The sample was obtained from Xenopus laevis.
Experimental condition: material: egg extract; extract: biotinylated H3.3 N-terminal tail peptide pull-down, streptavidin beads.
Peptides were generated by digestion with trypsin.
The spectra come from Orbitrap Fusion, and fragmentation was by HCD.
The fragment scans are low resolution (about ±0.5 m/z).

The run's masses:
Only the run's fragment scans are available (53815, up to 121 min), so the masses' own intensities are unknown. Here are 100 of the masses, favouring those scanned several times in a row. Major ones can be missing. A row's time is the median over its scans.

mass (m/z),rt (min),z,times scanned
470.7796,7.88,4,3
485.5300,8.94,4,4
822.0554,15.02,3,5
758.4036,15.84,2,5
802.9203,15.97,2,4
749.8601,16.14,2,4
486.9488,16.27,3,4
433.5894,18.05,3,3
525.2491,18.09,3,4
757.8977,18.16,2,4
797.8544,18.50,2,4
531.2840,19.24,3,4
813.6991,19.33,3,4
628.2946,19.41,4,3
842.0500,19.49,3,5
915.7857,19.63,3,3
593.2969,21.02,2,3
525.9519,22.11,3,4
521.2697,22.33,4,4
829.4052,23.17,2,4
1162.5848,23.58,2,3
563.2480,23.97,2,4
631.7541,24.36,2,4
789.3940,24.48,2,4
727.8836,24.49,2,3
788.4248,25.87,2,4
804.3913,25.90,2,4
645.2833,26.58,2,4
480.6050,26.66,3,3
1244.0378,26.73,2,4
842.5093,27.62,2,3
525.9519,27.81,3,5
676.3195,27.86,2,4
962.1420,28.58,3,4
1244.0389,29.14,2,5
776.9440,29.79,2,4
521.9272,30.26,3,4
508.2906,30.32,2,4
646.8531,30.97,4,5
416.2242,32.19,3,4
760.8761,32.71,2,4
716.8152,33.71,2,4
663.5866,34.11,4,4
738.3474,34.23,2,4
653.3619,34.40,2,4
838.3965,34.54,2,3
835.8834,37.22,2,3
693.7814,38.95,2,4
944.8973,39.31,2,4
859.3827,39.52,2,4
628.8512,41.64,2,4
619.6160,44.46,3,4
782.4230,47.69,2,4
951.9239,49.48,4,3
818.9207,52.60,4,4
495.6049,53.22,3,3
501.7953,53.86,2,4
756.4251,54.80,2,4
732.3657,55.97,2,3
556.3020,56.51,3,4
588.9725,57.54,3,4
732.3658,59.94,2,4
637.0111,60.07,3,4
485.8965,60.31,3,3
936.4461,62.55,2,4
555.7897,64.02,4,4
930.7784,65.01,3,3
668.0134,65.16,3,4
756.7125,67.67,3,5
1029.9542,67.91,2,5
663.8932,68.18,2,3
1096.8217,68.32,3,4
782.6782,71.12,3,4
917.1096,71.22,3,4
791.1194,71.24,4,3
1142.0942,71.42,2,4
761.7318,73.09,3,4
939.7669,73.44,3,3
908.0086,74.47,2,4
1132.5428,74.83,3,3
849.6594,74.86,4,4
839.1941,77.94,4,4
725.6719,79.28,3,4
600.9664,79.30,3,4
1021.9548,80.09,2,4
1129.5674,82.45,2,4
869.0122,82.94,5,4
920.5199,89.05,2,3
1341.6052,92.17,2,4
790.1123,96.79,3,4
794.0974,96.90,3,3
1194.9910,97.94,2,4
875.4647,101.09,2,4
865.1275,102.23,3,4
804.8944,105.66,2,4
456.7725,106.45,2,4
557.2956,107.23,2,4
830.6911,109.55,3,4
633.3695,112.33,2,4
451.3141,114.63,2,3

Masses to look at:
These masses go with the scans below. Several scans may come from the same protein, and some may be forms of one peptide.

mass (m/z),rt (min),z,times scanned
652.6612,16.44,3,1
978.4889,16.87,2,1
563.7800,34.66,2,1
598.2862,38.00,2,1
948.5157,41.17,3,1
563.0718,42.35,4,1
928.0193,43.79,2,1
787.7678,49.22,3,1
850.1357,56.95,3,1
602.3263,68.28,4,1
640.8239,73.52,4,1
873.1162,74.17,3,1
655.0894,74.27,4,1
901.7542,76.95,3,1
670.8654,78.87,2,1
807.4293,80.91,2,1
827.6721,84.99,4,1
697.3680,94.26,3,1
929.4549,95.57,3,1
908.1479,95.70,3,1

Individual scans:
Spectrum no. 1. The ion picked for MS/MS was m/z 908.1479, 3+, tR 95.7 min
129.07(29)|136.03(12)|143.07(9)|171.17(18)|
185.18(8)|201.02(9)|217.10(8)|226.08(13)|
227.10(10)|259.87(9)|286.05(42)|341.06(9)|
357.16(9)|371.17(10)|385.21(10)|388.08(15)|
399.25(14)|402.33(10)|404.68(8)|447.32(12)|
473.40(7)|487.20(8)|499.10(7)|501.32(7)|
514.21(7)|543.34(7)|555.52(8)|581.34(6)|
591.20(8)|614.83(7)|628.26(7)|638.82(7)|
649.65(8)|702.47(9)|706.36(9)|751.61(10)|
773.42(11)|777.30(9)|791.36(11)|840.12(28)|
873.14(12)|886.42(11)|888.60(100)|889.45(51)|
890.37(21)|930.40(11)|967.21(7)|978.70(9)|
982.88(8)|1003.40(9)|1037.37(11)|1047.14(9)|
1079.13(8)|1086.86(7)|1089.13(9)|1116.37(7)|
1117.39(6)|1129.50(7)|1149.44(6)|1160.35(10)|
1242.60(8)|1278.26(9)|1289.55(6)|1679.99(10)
Shortlist:
#1 AVDLFSENAPPPEINEILNGDIVKK	90%
Fragment matches: {"y16^2": 888.60, "b3": 286.05, "y1-H2O": 129.07, "y15^2": 840.12, "b2": 171.17, "b4": 399.25, "y14^2": 791.36, "y8": 886.42, "y7": 773.42, "b9-NH3": 930.40, "a4": 371.17, "a2": 143.07, "y3-NH3": 357.16, "y20^2": 1089.13, "y11": 1242.60, "y4": 487.20}

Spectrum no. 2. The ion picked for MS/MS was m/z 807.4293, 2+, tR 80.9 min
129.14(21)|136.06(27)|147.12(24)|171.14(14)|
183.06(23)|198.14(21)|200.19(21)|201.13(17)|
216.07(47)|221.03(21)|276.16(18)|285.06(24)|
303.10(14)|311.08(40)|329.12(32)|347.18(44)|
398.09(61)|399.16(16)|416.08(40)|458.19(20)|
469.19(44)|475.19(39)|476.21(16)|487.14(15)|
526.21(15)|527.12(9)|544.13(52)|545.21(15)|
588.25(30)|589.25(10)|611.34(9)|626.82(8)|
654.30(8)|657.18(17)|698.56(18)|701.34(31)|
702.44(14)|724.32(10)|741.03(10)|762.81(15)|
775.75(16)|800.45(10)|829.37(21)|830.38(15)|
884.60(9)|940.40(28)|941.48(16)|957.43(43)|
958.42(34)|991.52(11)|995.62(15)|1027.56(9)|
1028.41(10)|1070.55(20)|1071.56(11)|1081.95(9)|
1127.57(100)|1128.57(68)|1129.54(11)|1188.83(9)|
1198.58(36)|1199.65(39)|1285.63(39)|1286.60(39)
Shortlist:
#1 (+42.01)-ASQSAGIQQLLQAEK	99%
Fragment matches: {"y10": 1127.57, "y10 M+1": 1128.57, "b4-H2O": 398.09, "b6": 544.13, "y3": 347.18, "b5-H2O": 469.19, "y8": 957.43, "b4": 416.08, "b3-H2O": 311.08, "y12": 1285.63, "y12 M+1": 1286.60, "y4": 475.19, "y11": 1198.58, "b3": 329.12, "y6": 701.34, "y5": 588.25, "y8-NH3": 940.40, "y1": 147.12, "b2-H2O": 183.06, "y7": 829.37, "y9": 1070.55, "y4-NH3": 458.19, "y2": 276.16, "b7": 657.18, "y4 M+1": 476.21, "y8-NH3 M+1": 941.48, "b5": 487.14, "b6-H2O": 526.21, "b6 M+1": 545.21, "y6 M+1": 702.44, "y9 M+1": 1071.56, "y5 M+1": 589.25}

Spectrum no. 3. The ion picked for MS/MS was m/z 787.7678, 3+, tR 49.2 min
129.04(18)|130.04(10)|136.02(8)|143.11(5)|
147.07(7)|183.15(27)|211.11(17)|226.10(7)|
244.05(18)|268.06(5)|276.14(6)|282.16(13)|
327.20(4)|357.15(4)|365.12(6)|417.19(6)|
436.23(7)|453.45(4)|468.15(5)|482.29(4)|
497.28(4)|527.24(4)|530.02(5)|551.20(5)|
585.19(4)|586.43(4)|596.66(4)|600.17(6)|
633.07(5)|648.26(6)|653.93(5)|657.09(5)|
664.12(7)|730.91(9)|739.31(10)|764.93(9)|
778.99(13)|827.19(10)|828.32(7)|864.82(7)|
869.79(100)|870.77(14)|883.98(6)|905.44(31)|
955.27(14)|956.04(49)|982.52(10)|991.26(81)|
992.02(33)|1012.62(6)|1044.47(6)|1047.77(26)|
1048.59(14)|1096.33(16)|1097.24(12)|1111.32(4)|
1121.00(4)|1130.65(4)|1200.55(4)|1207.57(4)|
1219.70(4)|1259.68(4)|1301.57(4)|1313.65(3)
Shortlist:
#1 AVPLATAPIAEQRTDNVPAATVR	99%
Fragment matches: {"y16^2": 869.79, "y19^2": 991.26, "b10 or y17^2": 905.44, "y20^2": 1047.77, "y21^2": 1096.33, "y18^2": 955.27, "y8": 827.19, "b21^2": 1044.47, "a2": 143.11, "b3": 268.06}

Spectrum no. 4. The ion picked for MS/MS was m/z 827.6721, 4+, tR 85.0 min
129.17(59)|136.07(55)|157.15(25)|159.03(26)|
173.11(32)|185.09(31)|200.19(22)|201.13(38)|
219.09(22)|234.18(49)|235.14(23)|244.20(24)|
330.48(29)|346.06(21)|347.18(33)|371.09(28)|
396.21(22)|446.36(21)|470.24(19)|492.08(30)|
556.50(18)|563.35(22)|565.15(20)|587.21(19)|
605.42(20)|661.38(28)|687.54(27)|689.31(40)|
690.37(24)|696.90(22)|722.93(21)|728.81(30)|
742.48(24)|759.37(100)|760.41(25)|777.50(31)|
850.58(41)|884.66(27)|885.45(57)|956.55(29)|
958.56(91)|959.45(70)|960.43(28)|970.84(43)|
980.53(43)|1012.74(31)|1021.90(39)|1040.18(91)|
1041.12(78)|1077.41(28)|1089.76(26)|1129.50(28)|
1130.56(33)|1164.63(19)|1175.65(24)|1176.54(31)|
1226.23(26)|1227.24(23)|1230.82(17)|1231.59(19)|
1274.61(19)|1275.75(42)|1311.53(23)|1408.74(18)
Shortlist:
#1 VTYKAPVPTGDVYFSESFDKGTLDGWVLSK isolated at M+1	99%
Fragment matches: {"b7": 759.37, "y17^2": 958.56, "y18^2": 1040.18, "immonium Y": 136.07, "y2": 234.18, "y6": 689.31, "b2": 201.13, "y3": 347.18, "a2": 173.11, "b11": 1129.50, "y19^2": 1089.76, "y22^2": 1226.23, "immonium W": 159.03, "b7 M+1": 760.41, "y21^2": 1175.65, "y6 M+1": 690.37, "b5": 563.35, "b3-H2O": 346.06, "y4": 446.36, "b11^2": 565.15, "y23^2": 1274.61}

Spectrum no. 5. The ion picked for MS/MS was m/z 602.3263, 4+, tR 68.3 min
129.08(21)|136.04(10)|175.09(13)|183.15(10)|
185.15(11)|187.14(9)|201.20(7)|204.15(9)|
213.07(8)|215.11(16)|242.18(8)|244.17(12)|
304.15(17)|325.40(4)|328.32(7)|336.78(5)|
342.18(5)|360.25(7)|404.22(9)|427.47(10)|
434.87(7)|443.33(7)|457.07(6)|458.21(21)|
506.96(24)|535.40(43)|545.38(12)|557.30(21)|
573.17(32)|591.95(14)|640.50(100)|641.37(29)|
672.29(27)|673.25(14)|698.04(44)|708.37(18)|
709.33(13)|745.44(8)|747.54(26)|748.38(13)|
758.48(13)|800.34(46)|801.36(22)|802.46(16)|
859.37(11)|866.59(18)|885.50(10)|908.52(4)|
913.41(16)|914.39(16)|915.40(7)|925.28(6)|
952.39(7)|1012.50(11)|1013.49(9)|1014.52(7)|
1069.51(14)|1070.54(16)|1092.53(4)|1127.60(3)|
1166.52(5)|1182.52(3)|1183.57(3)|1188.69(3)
Shortlist:
#1 RMGLVDQLVDPLGPGLKSPEER	99%
Fragment matches: {"y12^2": 640.50, "b7": 800.34, "y13^2 or b13^2": 698.04, "y10^2": 535.40, "b6": 672.29, "y14^2": 747.54, "b9^2 or y9^2": 506.96, "b7 M+1": 801.36, "b5": 557.30, "a1": 129.08, "b4": 458.21, "y2": 304.15, "b8": 913.41, "y11^2": 591.95, "y10": 1069.51, "b6 M+1": 673.25, "y1": 175.09, "y9 or b9": 1012.50, "y12^3": 427.47, "a8": 885.50, "y6": 745.44, "b6^2": 336.78, "y11": 1182.52, "b10": 1127.60}

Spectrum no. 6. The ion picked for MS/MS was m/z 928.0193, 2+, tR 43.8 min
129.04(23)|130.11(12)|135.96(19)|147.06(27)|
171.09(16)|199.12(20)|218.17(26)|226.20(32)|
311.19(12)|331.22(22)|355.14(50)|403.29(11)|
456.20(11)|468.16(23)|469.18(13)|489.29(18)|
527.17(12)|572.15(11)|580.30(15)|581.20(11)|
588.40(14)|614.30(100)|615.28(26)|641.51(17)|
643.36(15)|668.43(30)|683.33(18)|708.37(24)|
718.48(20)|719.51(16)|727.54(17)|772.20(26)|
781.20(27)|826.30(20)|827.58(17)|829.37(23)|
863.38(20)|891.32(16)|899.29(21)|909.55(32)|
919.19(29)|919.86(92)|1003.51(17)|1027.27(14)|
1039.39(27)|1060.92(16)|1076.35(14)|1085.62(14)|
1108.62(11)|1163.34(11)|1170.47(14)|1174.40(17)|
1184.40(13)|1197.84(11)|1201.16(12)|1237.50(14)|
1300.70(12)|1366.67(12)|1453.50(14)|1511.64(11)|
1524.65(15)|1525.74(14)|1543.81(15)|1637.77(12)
Shortlist:
#1 VVLENEEVRAGAVSALAK	99%
Fragment matches: {"p-NH3^2": 919.86, "p-H2O^2": 919.19, "y1": 147.06, "y2": 218.17, "y1-H2O": 129.04, "y3": 331.22, "b2": 199.12, "y5": 489.29, "b14^2": 727.54, "a2": 171.09, "b15": 1524.65, "y15": 1543.81, "y6": 588.40, "b16": 1637.77, "y13": 1300.70, "b13": 1366.67}

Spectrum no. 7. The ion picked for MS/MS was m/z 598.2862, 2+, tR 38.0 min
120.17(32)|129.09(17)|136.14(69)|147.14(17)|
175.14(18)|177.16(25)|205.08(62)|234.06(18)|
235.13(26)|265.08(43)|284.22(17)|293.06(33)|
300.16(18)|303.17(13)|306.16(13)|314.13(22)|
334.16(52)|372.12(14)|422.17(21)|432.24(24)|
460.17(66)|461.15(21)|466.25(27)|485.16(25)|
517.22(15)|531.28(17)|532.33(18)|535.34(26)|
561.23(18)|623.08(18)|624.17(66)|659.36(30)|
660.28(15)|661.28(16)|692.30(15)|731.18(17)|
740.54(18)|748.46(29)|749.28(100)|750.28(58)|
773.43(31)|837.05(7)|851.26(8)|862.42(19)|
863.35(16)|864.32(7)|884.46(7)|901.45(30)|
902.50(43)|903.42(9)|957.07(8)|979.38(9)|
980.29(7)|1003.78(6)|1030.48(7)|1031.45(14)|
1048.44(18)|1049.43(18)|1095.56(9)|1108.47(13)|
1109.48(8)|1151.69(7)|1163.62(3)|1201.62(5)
Shortlist:
#1 FGELGMTPESK	99%
Fragment matches: {"y7": 749.28, "y4": 460.17, "b2": 205.08, "y7 M+1": 750.28, "b3": 334.16, "a2": 177.16, "y4 M+1": 461.15, "y8": 862.42, "y5": 561.23, "y2": 234.06, "b10": 1049.43, "y10": 1048.44, "y1-H2O": 129.09, "y1": 147.14, "y6": 692.30, "b10-H2O or y10-NH3": 1031.45, "a3": 306.16, "y10-H2O": 1030.48}

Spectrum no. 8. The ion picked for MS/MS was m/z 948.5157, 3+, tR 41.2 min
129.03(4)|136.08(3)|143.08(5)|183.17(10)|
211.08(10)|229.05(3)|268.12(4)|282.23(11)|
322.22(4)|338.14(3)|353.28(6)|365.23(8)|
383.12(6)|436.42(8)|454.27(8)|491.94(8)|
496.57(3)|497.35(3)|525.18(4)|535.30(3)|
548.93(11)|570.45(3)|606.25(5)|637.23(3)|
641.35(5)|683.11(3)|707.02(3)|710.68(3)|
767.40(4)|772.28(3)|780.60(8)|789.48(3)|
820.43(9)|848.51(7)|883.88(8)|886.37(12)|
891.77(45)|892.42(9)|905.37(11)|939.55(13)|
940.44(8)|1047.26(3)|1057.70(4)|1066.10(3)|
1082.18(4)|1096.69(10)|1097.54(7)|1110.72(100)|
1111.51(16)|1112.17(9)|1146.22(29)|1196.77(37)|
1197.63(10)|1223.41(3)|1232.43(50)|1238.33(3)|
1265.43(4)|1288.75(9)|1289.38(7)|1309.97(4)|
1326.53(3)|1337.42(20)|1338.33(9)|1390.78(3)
Compared with scan 3, the neutral mass is about 482.24 Da heavier. Recurring here: that scan's b3. Shifted by that mass, divided by the ion's charge: that scan's y16^2 to 1110.72 (y20^2 here), y18^2 to 1196.77 (y22^2 here), y19^2 to 1232.43 (y23^2 here), y20^2 to 1288.75 (y24^2 here), y21^2 to 1337.42 (y25^2 here).
Shortlist:
#1 AVPLATAPIAEQRTDNVPAATVRQPEK	90%
Fragment matches: {"y20^2": 1110.72, "y23^2": 1232.43, "y25^3": 891.77, "y22^2": 1196.77, "y21^2": 1146.22, "y25^2": 1337.42, "b10 or y16^2": 905.37, "y10^2": 548.93, "y10": 1096.69, "y24^2": 1288.75, "y10 M+1": 1097.54, "a4": 353.28, "a2": 143.08, "b3": 268.12, "y1-H2O": 129.03, "b6-H2O": 535.30, "b14^2": 710.68}

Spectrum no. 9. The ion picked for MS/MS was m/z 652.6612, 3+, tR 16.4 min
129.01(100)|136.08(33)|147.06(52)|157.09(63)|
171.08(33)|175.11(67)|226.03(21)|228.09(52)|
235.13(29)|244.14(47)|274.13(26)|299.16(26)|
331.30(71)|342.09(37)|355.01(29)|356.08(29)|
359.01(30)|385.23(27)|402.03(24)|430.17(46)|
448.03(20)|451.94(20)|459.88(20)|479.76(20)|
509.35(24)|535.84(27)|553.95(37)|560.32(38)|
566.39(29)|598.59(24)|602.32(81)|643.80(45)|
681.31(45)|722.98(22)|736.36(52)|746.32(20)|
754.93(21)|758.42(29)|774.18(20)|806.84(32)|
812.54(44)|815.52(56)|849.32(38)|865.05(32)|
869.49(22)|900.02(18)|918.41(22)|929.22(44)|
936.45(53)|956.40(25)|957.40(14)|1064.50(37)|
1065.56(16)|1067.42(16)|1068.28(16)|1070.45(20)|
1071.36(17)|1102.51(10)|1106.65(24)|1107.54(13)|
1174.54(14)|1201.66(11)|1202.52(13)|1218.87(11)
Shortlist:
#1 VGAVNADQHQSLGGQYGVR	99%
Fragment matches: {"a2": 129.01, "y3": 331.30, "y1": 175.11, "b2": 157.09, "y15^2": 815.52, "y9": 936.45, "y7": 736.36, "b3": 228.09, "y18^2": 929.22, "y8": 849.32, "y10": 1064.50, "immonium Y": 136.08, "y16^2": 865.05, "y14^2": 758.42, "y2": 274.13, "a4": 299.16, "y9-H2O": 918.41, "y13^2 or b15-H2O^2": 722.98, "y9-H2O^2": 459.88, "y10 M+1": 1065.56, "b12-H2O": 1202.52, "y11": 1201.66}

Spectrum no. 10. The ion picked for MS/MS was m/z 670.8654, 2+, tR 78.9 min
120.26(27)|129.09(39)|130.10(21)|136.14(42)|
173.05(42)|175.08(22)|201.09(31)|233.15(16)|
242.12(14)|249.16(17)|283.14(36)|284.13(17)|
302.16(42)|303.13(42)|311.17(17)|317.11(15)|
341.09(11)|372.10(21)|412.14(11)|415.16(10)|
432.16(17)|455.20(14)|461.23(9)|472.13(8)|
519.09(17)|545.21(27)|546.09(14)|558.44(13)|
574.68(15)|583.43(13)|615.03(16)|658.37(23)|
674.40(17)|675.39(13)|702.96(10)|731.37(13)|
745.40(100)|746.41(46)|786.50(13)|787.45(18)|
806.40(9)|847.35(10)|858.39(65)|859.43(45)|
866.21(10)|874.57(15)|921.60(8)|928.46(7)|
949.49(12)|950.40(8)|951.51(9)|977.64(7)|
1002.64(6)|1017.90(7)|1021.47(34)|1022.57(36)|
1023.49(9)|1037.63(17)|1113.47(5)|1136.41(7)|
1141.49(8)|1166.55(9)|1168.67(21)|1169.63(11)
Shortlist:
#1 ATFYLSILEQR	99%
Fragment matches: {"y6": 745.40, "y7": 858.39, "y6 M+1": 746.41, "y7 M+1": 859.43, "b3-H2O": 302.16, "immonium Y": 136.14, "b2": 173.05, "y8": 1021.47, "y4": 545.21, "y5": 658.37, "y1": 175.08, "y9": 1168.67, "y3": 432.16, "a4": 455.20, "y9 M+1": 1169.63, "y3-NH3": 415.16, "b10": 1166.55}

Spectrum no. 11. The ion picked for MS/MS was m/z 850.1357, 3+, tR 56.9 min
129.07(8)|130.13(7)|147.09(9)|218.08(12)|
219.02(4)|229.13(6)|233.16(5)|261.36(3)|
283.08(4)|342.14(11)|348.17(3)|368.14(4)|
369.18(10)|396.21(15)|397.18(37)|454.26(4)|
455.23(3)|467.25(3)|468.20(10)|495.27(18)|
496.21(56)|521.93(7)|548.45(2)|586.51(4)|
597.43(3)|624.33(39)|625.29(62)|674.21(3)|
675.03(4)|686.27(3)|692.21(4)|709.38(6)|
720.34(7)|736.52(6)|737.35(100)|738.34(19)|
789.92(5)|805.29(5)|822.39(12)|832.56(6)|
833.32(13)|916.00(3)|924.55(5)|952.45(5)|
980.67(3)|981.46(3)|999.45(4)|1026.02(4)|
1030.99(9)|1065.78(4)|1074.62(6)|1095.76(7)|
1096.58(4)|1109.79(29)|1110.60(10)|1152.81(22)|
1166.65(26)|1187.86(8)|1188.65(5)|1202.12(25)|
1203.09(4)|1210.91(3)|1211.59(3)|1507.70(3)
Shortlist:
#1 FIYNRVVLENEEVRAGAVSALAK	90%
Fragment matches: {"b10^2": 625.29, "b6^2": 397.18, "b20^2": 1109.79, "b22^2": 1202.12, "a3": 396.21, "y2": 218.08, "y1": 147.09, "b18^2": 1030.99, "y1-H2O": 129.07, "y11^2": 521.93, "a2": 233.16, "y12^2": 586.51}

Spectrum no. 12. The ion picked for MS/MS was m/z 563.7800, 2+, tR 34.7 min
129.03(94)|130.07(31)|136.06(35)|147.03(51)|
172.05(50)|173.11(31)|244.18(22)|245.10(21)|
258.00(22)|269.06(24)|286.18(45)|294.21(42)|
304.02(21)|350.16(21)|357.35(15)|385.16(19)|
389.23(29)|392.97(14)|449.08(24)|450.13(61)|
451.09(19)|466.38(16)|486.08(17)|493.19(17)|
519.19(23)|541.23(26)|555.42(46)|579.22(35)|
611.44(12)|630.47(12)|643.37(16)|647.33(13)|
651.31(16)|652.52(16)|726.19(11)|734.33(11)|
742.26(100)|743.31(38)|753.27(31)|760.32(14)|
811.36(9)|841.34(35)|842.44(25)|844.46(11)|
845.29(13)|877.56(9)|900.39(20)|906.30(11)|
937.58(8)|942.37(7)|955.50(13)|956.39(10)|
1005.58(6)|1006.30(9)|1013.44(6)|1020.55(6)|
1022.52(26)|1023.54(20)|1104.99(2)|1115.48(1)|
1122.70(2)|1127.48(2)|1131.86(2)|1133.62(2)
Shortlist:
#1 NGNVYEGVFK	99%
Fragment matches: {"y6": 742.26, "y1-H2O": 129.03, "y4": 450.13, "y1": 147.03, "b2": 172.05, "b3": 286.18, "y2": 294.21, "y6 M+1": 743.31, "y5": 579.22, "y7": 841.34, "immonium Y": 136.06, "b3-NH3": 269.06, "a3": 258.00, "b4": 385.16, "y4 M+1": 451.09, "y8": 955.50, "b7": 734.33, "y8 M+1": 956.39}

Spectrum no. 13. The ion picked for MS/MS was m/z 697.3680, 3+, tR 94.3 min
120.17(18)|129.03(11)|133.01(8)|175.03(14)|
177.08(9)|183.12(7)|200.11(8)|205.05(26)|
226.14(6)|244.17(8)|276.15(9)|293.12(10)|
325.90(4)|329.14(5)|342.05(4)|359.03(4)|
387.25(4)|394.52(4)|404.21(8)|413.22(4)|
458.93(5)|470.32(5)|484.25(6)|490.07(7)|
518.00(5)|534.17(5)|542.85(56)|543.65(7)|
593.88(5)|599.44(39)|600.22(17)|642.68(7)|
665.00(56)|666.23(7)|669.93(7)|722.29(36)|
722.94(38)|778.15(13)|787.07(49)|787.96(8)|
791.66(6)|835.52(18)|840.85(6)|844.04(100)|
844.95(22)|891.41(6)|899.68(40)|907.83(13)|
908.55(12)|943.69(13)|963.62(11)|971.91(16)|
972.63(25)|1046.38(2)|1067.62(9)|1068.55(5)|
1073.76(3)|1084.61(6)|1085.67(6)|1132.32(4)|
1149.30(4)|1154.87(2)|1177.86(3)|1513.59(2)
Shortlist:
#1 FGAQNEDMLPSIMVLLRR	99%
Fragment matches: {"y14^2": 844.04, "y11^2": 665.00, "y9^2": 542.85, "y13^2": 787.07, "y10^2": 599.44, "y12^2": 722.29, "b2": 205.05, "immonium F": 120.17, "y17^2": 971.91, "y1": 175.03, "y15^2": 907.83, "y13-H2O^2": 778.15, "y16^2": 943.69, "b3": 276.15, "a2": 177.08, "y9-NH3": 1067.62, "b4": 404.21, "y9": 1084.61, "b5": 518.00, "y9-NH3 M+1": 1068.55, "b4-NH3": 387.25}

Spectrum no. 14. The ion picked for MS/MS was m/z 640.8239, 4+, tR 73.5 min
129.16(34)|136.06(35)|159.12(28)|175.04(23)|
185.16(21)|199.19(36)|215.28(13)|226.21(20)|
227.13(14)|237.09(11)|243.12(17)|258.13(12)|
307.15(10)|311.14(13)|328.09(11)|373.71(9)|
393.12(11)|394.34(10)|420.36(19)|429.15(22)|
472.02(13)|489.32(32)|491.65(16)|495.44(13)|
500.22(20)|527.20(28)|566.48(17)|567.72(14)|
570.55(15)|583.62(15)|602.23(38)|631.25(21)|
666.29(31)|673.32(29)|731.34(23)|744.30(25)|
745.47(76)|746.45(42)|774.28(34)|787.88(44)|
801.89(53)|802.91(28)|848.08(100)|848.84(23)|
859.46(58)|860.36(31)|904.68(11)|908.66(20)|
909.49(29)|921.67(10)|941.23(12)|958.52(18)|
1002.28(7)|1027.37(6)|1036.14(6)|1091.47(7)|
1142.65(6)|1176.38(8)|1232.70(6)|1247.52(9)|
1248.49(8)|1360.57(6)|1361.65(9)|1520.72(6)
Shortlist:
#1 NKPDDYQGGRTADAIVDAALNSLR	99%
Fragment matches: {"b14^2": 745.47, "y8": 859.46, "b15^2": 801.89, "y5": 602.23, "immonium Y": 136.06, "y4": 489.32, "y8 M+1": 860.36, "y6": 673.32, "y7": 744.30, "y1": 175.04, "y9": 958.52, "b2": 243.12, "b10^2": 566.48, "b20-H2O^2": 1027.37, "b11": 1232.70, "y11": 1142.65}

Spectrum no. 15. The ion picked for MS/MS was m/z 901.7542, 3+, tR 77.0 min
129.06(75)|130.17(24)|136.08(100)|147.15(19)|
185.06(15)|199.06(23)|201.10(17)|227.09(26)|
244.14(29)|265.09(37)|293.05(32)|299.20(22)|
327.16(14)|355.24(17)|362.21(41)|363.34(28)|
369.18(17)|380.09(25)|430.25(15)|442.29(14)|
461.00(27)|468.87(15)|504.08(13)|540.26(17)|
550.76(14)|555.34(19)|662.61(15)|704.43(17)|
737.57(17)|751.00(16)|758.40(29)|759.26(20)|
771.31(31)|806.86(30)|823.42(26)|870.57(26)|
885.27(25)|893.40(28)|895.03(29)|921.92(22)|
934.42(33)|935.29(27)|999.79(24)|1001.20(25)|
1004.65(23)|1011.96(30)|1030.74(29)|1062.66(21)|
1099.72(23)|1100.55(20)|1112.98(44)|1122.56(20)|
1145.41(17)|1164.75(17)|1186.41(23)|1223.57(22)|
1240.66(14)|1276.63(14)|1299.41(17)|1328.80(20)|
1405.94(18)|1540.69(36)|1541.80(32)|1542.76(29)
Shortlist:
#1 YESVYGSQFTPCQLLIDHANDSSK isolated at M+1	90%
Fragment matches: {"immonium Y": 136.08, "y1-H2O": 129.06, "y20^2": 1112.98, "b3-H2O": 362.21, "a2": 265.09, "y14": 1540.69, "y14 M+1": 1541.80, "b2": 293.05, "y14^2": 771.31, "y16^2": 895.03, "y7": 758.40, "b3": 380.09, "y10": 1099.72, "y1": 147.15, "b10-NH3": 1145.41}

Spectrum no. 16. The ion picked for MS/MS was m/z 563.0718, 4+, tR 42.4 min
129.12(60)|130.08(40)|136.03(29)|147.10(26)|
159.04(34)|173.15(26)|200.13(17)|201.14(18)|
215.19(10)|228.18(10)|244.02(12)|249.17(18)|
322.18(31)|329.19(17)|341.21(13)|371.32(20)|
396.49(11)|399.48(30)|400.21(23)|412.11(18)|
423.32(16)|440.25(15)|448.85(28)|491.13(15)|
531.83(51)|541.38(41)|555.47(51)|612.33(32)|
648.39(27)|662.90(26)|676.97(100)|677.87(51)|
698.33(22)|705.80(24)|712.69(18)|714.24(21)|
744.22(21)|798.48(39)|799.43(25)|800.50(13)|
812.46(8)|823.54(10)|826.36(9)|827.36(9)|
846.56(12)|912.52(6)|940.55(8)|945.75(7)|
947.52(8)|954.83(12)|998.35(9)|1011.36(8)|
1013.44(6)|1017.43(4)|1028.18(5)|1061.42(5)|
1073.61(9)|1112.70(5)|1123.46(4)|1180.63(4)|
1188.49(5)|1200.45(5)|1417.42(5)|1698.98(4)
Shortlist:
#1 REIIRLDNVWGVGGGQRPVK	99%
Fragment matches: {"b11^2": 676.97, "a1 or y1-H2O": 129.12, "b9^2": 555.47, "y8": 798.48, "immonium W": 159.04, "b3": 399.48, "b7^2": 448.85, "b10^2": 648.39, "y1": 147.10, "y8 M+1": 799.43, "a3 or y7^2": 371.32, "b3^2": 200.13, "y2-H2O": 228.18}

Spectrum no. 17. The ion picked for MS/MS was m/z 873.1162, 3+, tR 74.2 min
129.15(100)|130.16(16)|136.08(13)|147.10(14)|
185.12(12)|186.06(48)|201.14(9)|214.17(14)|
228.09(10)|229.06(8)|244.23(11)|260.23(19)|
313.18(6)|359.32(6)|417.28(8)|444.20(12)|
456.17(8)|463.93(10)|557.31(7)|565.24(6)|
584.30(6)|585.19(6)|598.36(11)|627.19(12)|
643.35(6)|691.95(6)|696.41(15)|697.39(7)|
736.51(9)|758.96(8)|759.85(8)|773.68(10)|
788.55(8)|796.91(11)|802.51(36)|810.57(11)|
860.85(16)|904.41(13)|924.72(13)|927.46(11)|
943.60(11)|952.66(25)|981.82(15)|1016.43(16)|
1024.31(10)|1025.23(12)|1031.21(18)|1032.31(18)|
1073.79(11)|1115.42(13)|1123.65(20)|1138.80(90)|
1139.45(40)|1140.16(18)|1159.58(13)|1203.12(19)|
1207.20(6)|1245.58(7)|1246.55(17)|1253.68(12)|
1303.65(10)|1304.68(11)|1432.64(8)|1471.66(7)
Shortlist:
#1 NVKPMVQEYFEHGDTGEVIALLK	99%
Fragment matches: {"y1-H2O": 129.15, "y20^2": 1138.80, "a2": 186.06, "y21^3": 802.51, "y2": 260.23, "b18^2": 1031.21, "b17^2": 981.82, "b2": 214.17, "y1": 147.10, "immonium Y": 136.08, "y11": 1115.42, "y12^2": 627.19, "y4": 444.20, "y9": 943.60, "b8^2": 463.93, "y5": 557.31}

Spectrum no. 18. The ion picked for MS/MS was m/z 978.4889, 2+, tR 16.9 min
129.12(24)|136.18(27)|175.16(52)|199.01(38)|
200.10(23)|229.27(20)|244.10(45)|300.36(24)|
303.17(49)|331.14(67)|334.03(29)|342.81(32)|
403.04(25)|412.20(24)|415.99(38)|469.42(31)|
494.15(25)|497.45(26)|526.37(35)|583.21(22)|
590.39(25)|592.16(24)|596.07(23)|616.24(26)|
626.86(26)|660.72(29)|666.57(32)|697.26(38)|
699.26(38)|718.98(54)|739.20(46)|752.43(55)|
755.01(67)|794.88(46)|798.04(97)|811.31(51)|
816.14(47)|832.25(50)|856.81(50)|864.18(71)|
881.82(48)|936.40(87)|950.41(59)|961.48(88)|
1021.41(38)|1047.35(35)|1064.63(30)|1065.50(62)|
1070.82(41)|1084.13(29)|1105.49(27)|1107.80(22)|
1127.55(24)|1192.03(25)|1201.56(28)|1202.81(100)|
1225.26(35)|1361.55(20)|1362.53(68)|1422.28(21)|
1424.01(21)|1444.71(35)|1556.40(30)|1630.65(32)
The same neutral mass as scan 9, at another charge and at about the same time. The peaks in common include scan 9's y1, y3, y9, y10 and y11.
Shortlist:
#1 VGAVNADQHQSLGGQYGVR	99%
Fragment matches: {"y9": 936.40, "y3": 331.14, "y1": 175.16, "y13": 1444.71, "y10": 1064.63, "y11": 1201.56, "immonium Y": 136.18, "y4 or b6-H2O": 494.15, "a2": 129.12}

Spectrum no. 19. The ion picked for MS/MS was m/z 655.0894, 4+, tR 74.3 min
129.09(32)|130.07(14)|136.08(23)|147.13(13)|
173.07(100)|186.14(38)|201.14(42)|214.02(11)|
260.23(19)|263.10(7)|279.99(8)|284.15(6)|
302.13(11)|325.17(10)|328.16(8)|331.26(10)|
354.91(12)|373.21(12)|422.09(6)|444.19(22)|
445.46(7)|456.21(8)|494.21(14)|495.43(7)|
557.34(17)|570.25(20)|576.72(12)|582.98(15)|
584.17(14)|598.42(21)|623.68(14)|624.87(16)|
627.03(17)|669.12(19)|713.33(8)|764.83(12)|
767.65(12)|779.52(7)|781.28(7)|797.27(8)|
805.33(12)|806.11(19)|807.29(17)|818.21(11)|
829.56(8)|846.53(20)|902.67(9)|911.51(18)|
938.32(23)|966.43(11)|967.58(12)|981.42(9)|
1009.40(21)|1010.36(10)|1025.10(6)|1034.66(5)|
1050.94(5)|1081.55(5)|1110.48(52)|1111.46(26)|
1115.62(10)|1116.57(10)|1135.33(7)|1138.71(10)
Same neutral mass as scan 17, at another charge and at about the same time. Recurring here: scan 17's b17^2, y1, y2, y4, y5, y11, y12^2 and y20^2.
Shortlist:
#1 NVKPMVQEYFEHGDTGEVIALLK	99%
Fragment matches: {"a2": 186.14, "y1-H2O": 129.09, "immonium Y": 136.08, "y4": 444.19, "b5": 570.25, "y15^2": 846.53, "y2": 260.23, "b6": 669.12, "y5": 557.34, "y12^2": 627.03, "y1": 147.13, "y3": 373.21, "y14^2": 764.83, "b2": 214.02, "y11": 1115.62, "b3-NH3": 325.17, "y20^2": 1138.71, "b17^2": 981.42, "b7": 797.27, "b7-H2O": 779.52}

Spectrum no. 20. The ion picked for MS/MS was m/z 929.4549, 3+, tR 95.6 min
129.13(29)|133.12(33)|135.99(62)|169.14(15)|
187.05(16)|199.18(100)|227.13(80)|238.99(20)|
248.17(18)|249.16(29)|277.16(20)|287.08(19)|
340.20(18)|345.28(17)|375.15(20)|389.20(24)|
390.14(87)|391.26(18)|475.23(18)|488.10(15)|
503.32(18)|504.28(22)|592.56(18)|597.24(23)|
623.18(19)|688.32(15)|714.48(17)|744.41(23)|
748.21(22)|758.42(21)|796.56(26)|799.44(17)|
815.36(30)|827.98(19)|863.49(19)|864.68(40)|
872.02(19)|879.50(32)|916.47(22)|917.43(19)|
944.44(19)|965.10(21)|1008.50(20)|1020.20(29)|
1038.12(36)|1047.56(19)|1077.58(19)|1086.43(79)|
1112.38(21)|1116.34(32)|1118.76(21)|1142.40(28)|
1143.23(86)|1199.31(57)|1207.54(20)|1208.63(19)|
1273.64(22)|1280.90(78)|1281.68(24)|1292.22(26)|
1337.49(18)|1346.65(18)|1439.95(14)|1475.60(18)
Shortlist:
#1 ILYLINQGEHMGATEATEAFFAMTK	99%
Fragment matches: {"a2": 199.18, "b3": 390.14, "b2": 227.13, "y20^2 or b20-H2O^2": 1086.43, "y23^2": 1280.90, "immonium Y": 135.99, "y22^2": 1199.31, "y10": 1116.34, "y7": 815.36, "y1-H2O": 129.13, "y21^2": 1142.40, "y6": 744.41, "y5": 597.24, "y18^2": 965.10, "y16^2": 872.02, "y8": 944.44, "a4": 475.23, "y2": 248.17, "b4": 503.32, "y24^2": 1337.49, "y12": 1346.65, "b3 M+1": 391.26}

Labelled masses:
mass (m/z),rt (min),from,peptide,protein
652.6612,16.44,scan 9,VGAVNADQHQSLGGQYGVR,pdia6.S
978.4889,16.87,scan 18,VGAVNADQHQSLGGQYGVR,pdia6.S
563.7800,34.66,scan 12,NGNVYEGVFK,atxn2.L
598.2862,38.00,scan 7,FGELGMTPESK,hadha.L
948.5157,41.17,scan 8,AVPLATAPIAEQRTDNVPAATVRQPEK,copg1.S
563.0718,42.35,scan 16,REIIRLDNVWGVGGGQRPVK,Programmed cell death protein 4 (A0A8J1LID9)
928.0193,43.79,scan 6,VVLENEEVRAGAVSALAK,copg1.S
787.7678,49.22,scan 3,AVPLATAPIAEQRTDNVPAATVR,copg1.S
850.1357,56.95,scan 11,FIYNRVVLENEEVRAGAVSALAK,copg1.S
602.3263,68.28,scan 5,RMGLVDQLVDPLGPGLKSPEER,hadha.L
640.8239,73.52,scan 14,NKPDDYQGGRTADAIVDAALNSLR,a variant or close relative of pdia6.S
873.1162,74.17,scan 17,NVKPMVQEYFEHGDTGEVIALLK,Programmed cell death protein 4 (A0A8J1LID9)
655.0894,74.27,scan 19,NVKPMVQEYFEHGDTGEVIALLK,Programmed cell death protein 4 (A0A8J1LID9)
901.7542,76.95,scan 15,YESVYGSQFTPCQLLIDHANDSSK isolated at M+1,hadha.L
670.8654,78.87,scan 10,ATFYLSILEQR,copg1.S
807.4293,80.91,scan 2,(+42.01)-ASQSAGIQQLLQAEK,atp6v1g1.L
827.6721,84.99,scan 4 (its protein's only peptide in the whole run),VTYKAPVPTGDVYFSESFDKGTLDGWVLSK isolated at M+1,canx.L (rests on one peptide)
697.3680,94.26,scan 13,FGAQNEDMLPSIMVLLRR,a variant or close relative of copg1.S
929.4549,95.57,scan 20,ILYLINQGEHMGATEATEAFFAMTK,copg1.S
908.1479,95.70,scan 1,AVDLFSENAPPPEINEILNGDIVKK,pdia6.S

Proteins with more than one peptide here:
- Scans 1, 9, 14 and 18: 3 peptides of Protein disulfide-isomerase A6 (pdia6.S, Q7ZWN2) or of its close relatives.
- Scans 3, 6, 8, 10, 11, 13 and 20: 7 peptides of Coatomer subunit gamma (copg1.S, A0A974HM99) or of its close relatives.
- Scans 5, 7 and 15: 3 peptides of Trifunctional enzyme subunit alpha, mitochondrial (hadha.L, A0A8J0VDZ9). These scans cover residues 211-232, 324-334 and 733-756 of its 760 residues.
- Scans 16, 17 and 19: 2 peptides of Programmed cell death protein 4 (MGC69154, A0A8J1LID9). These scans cover residues 185-207 and 324-343 of its 484 residues.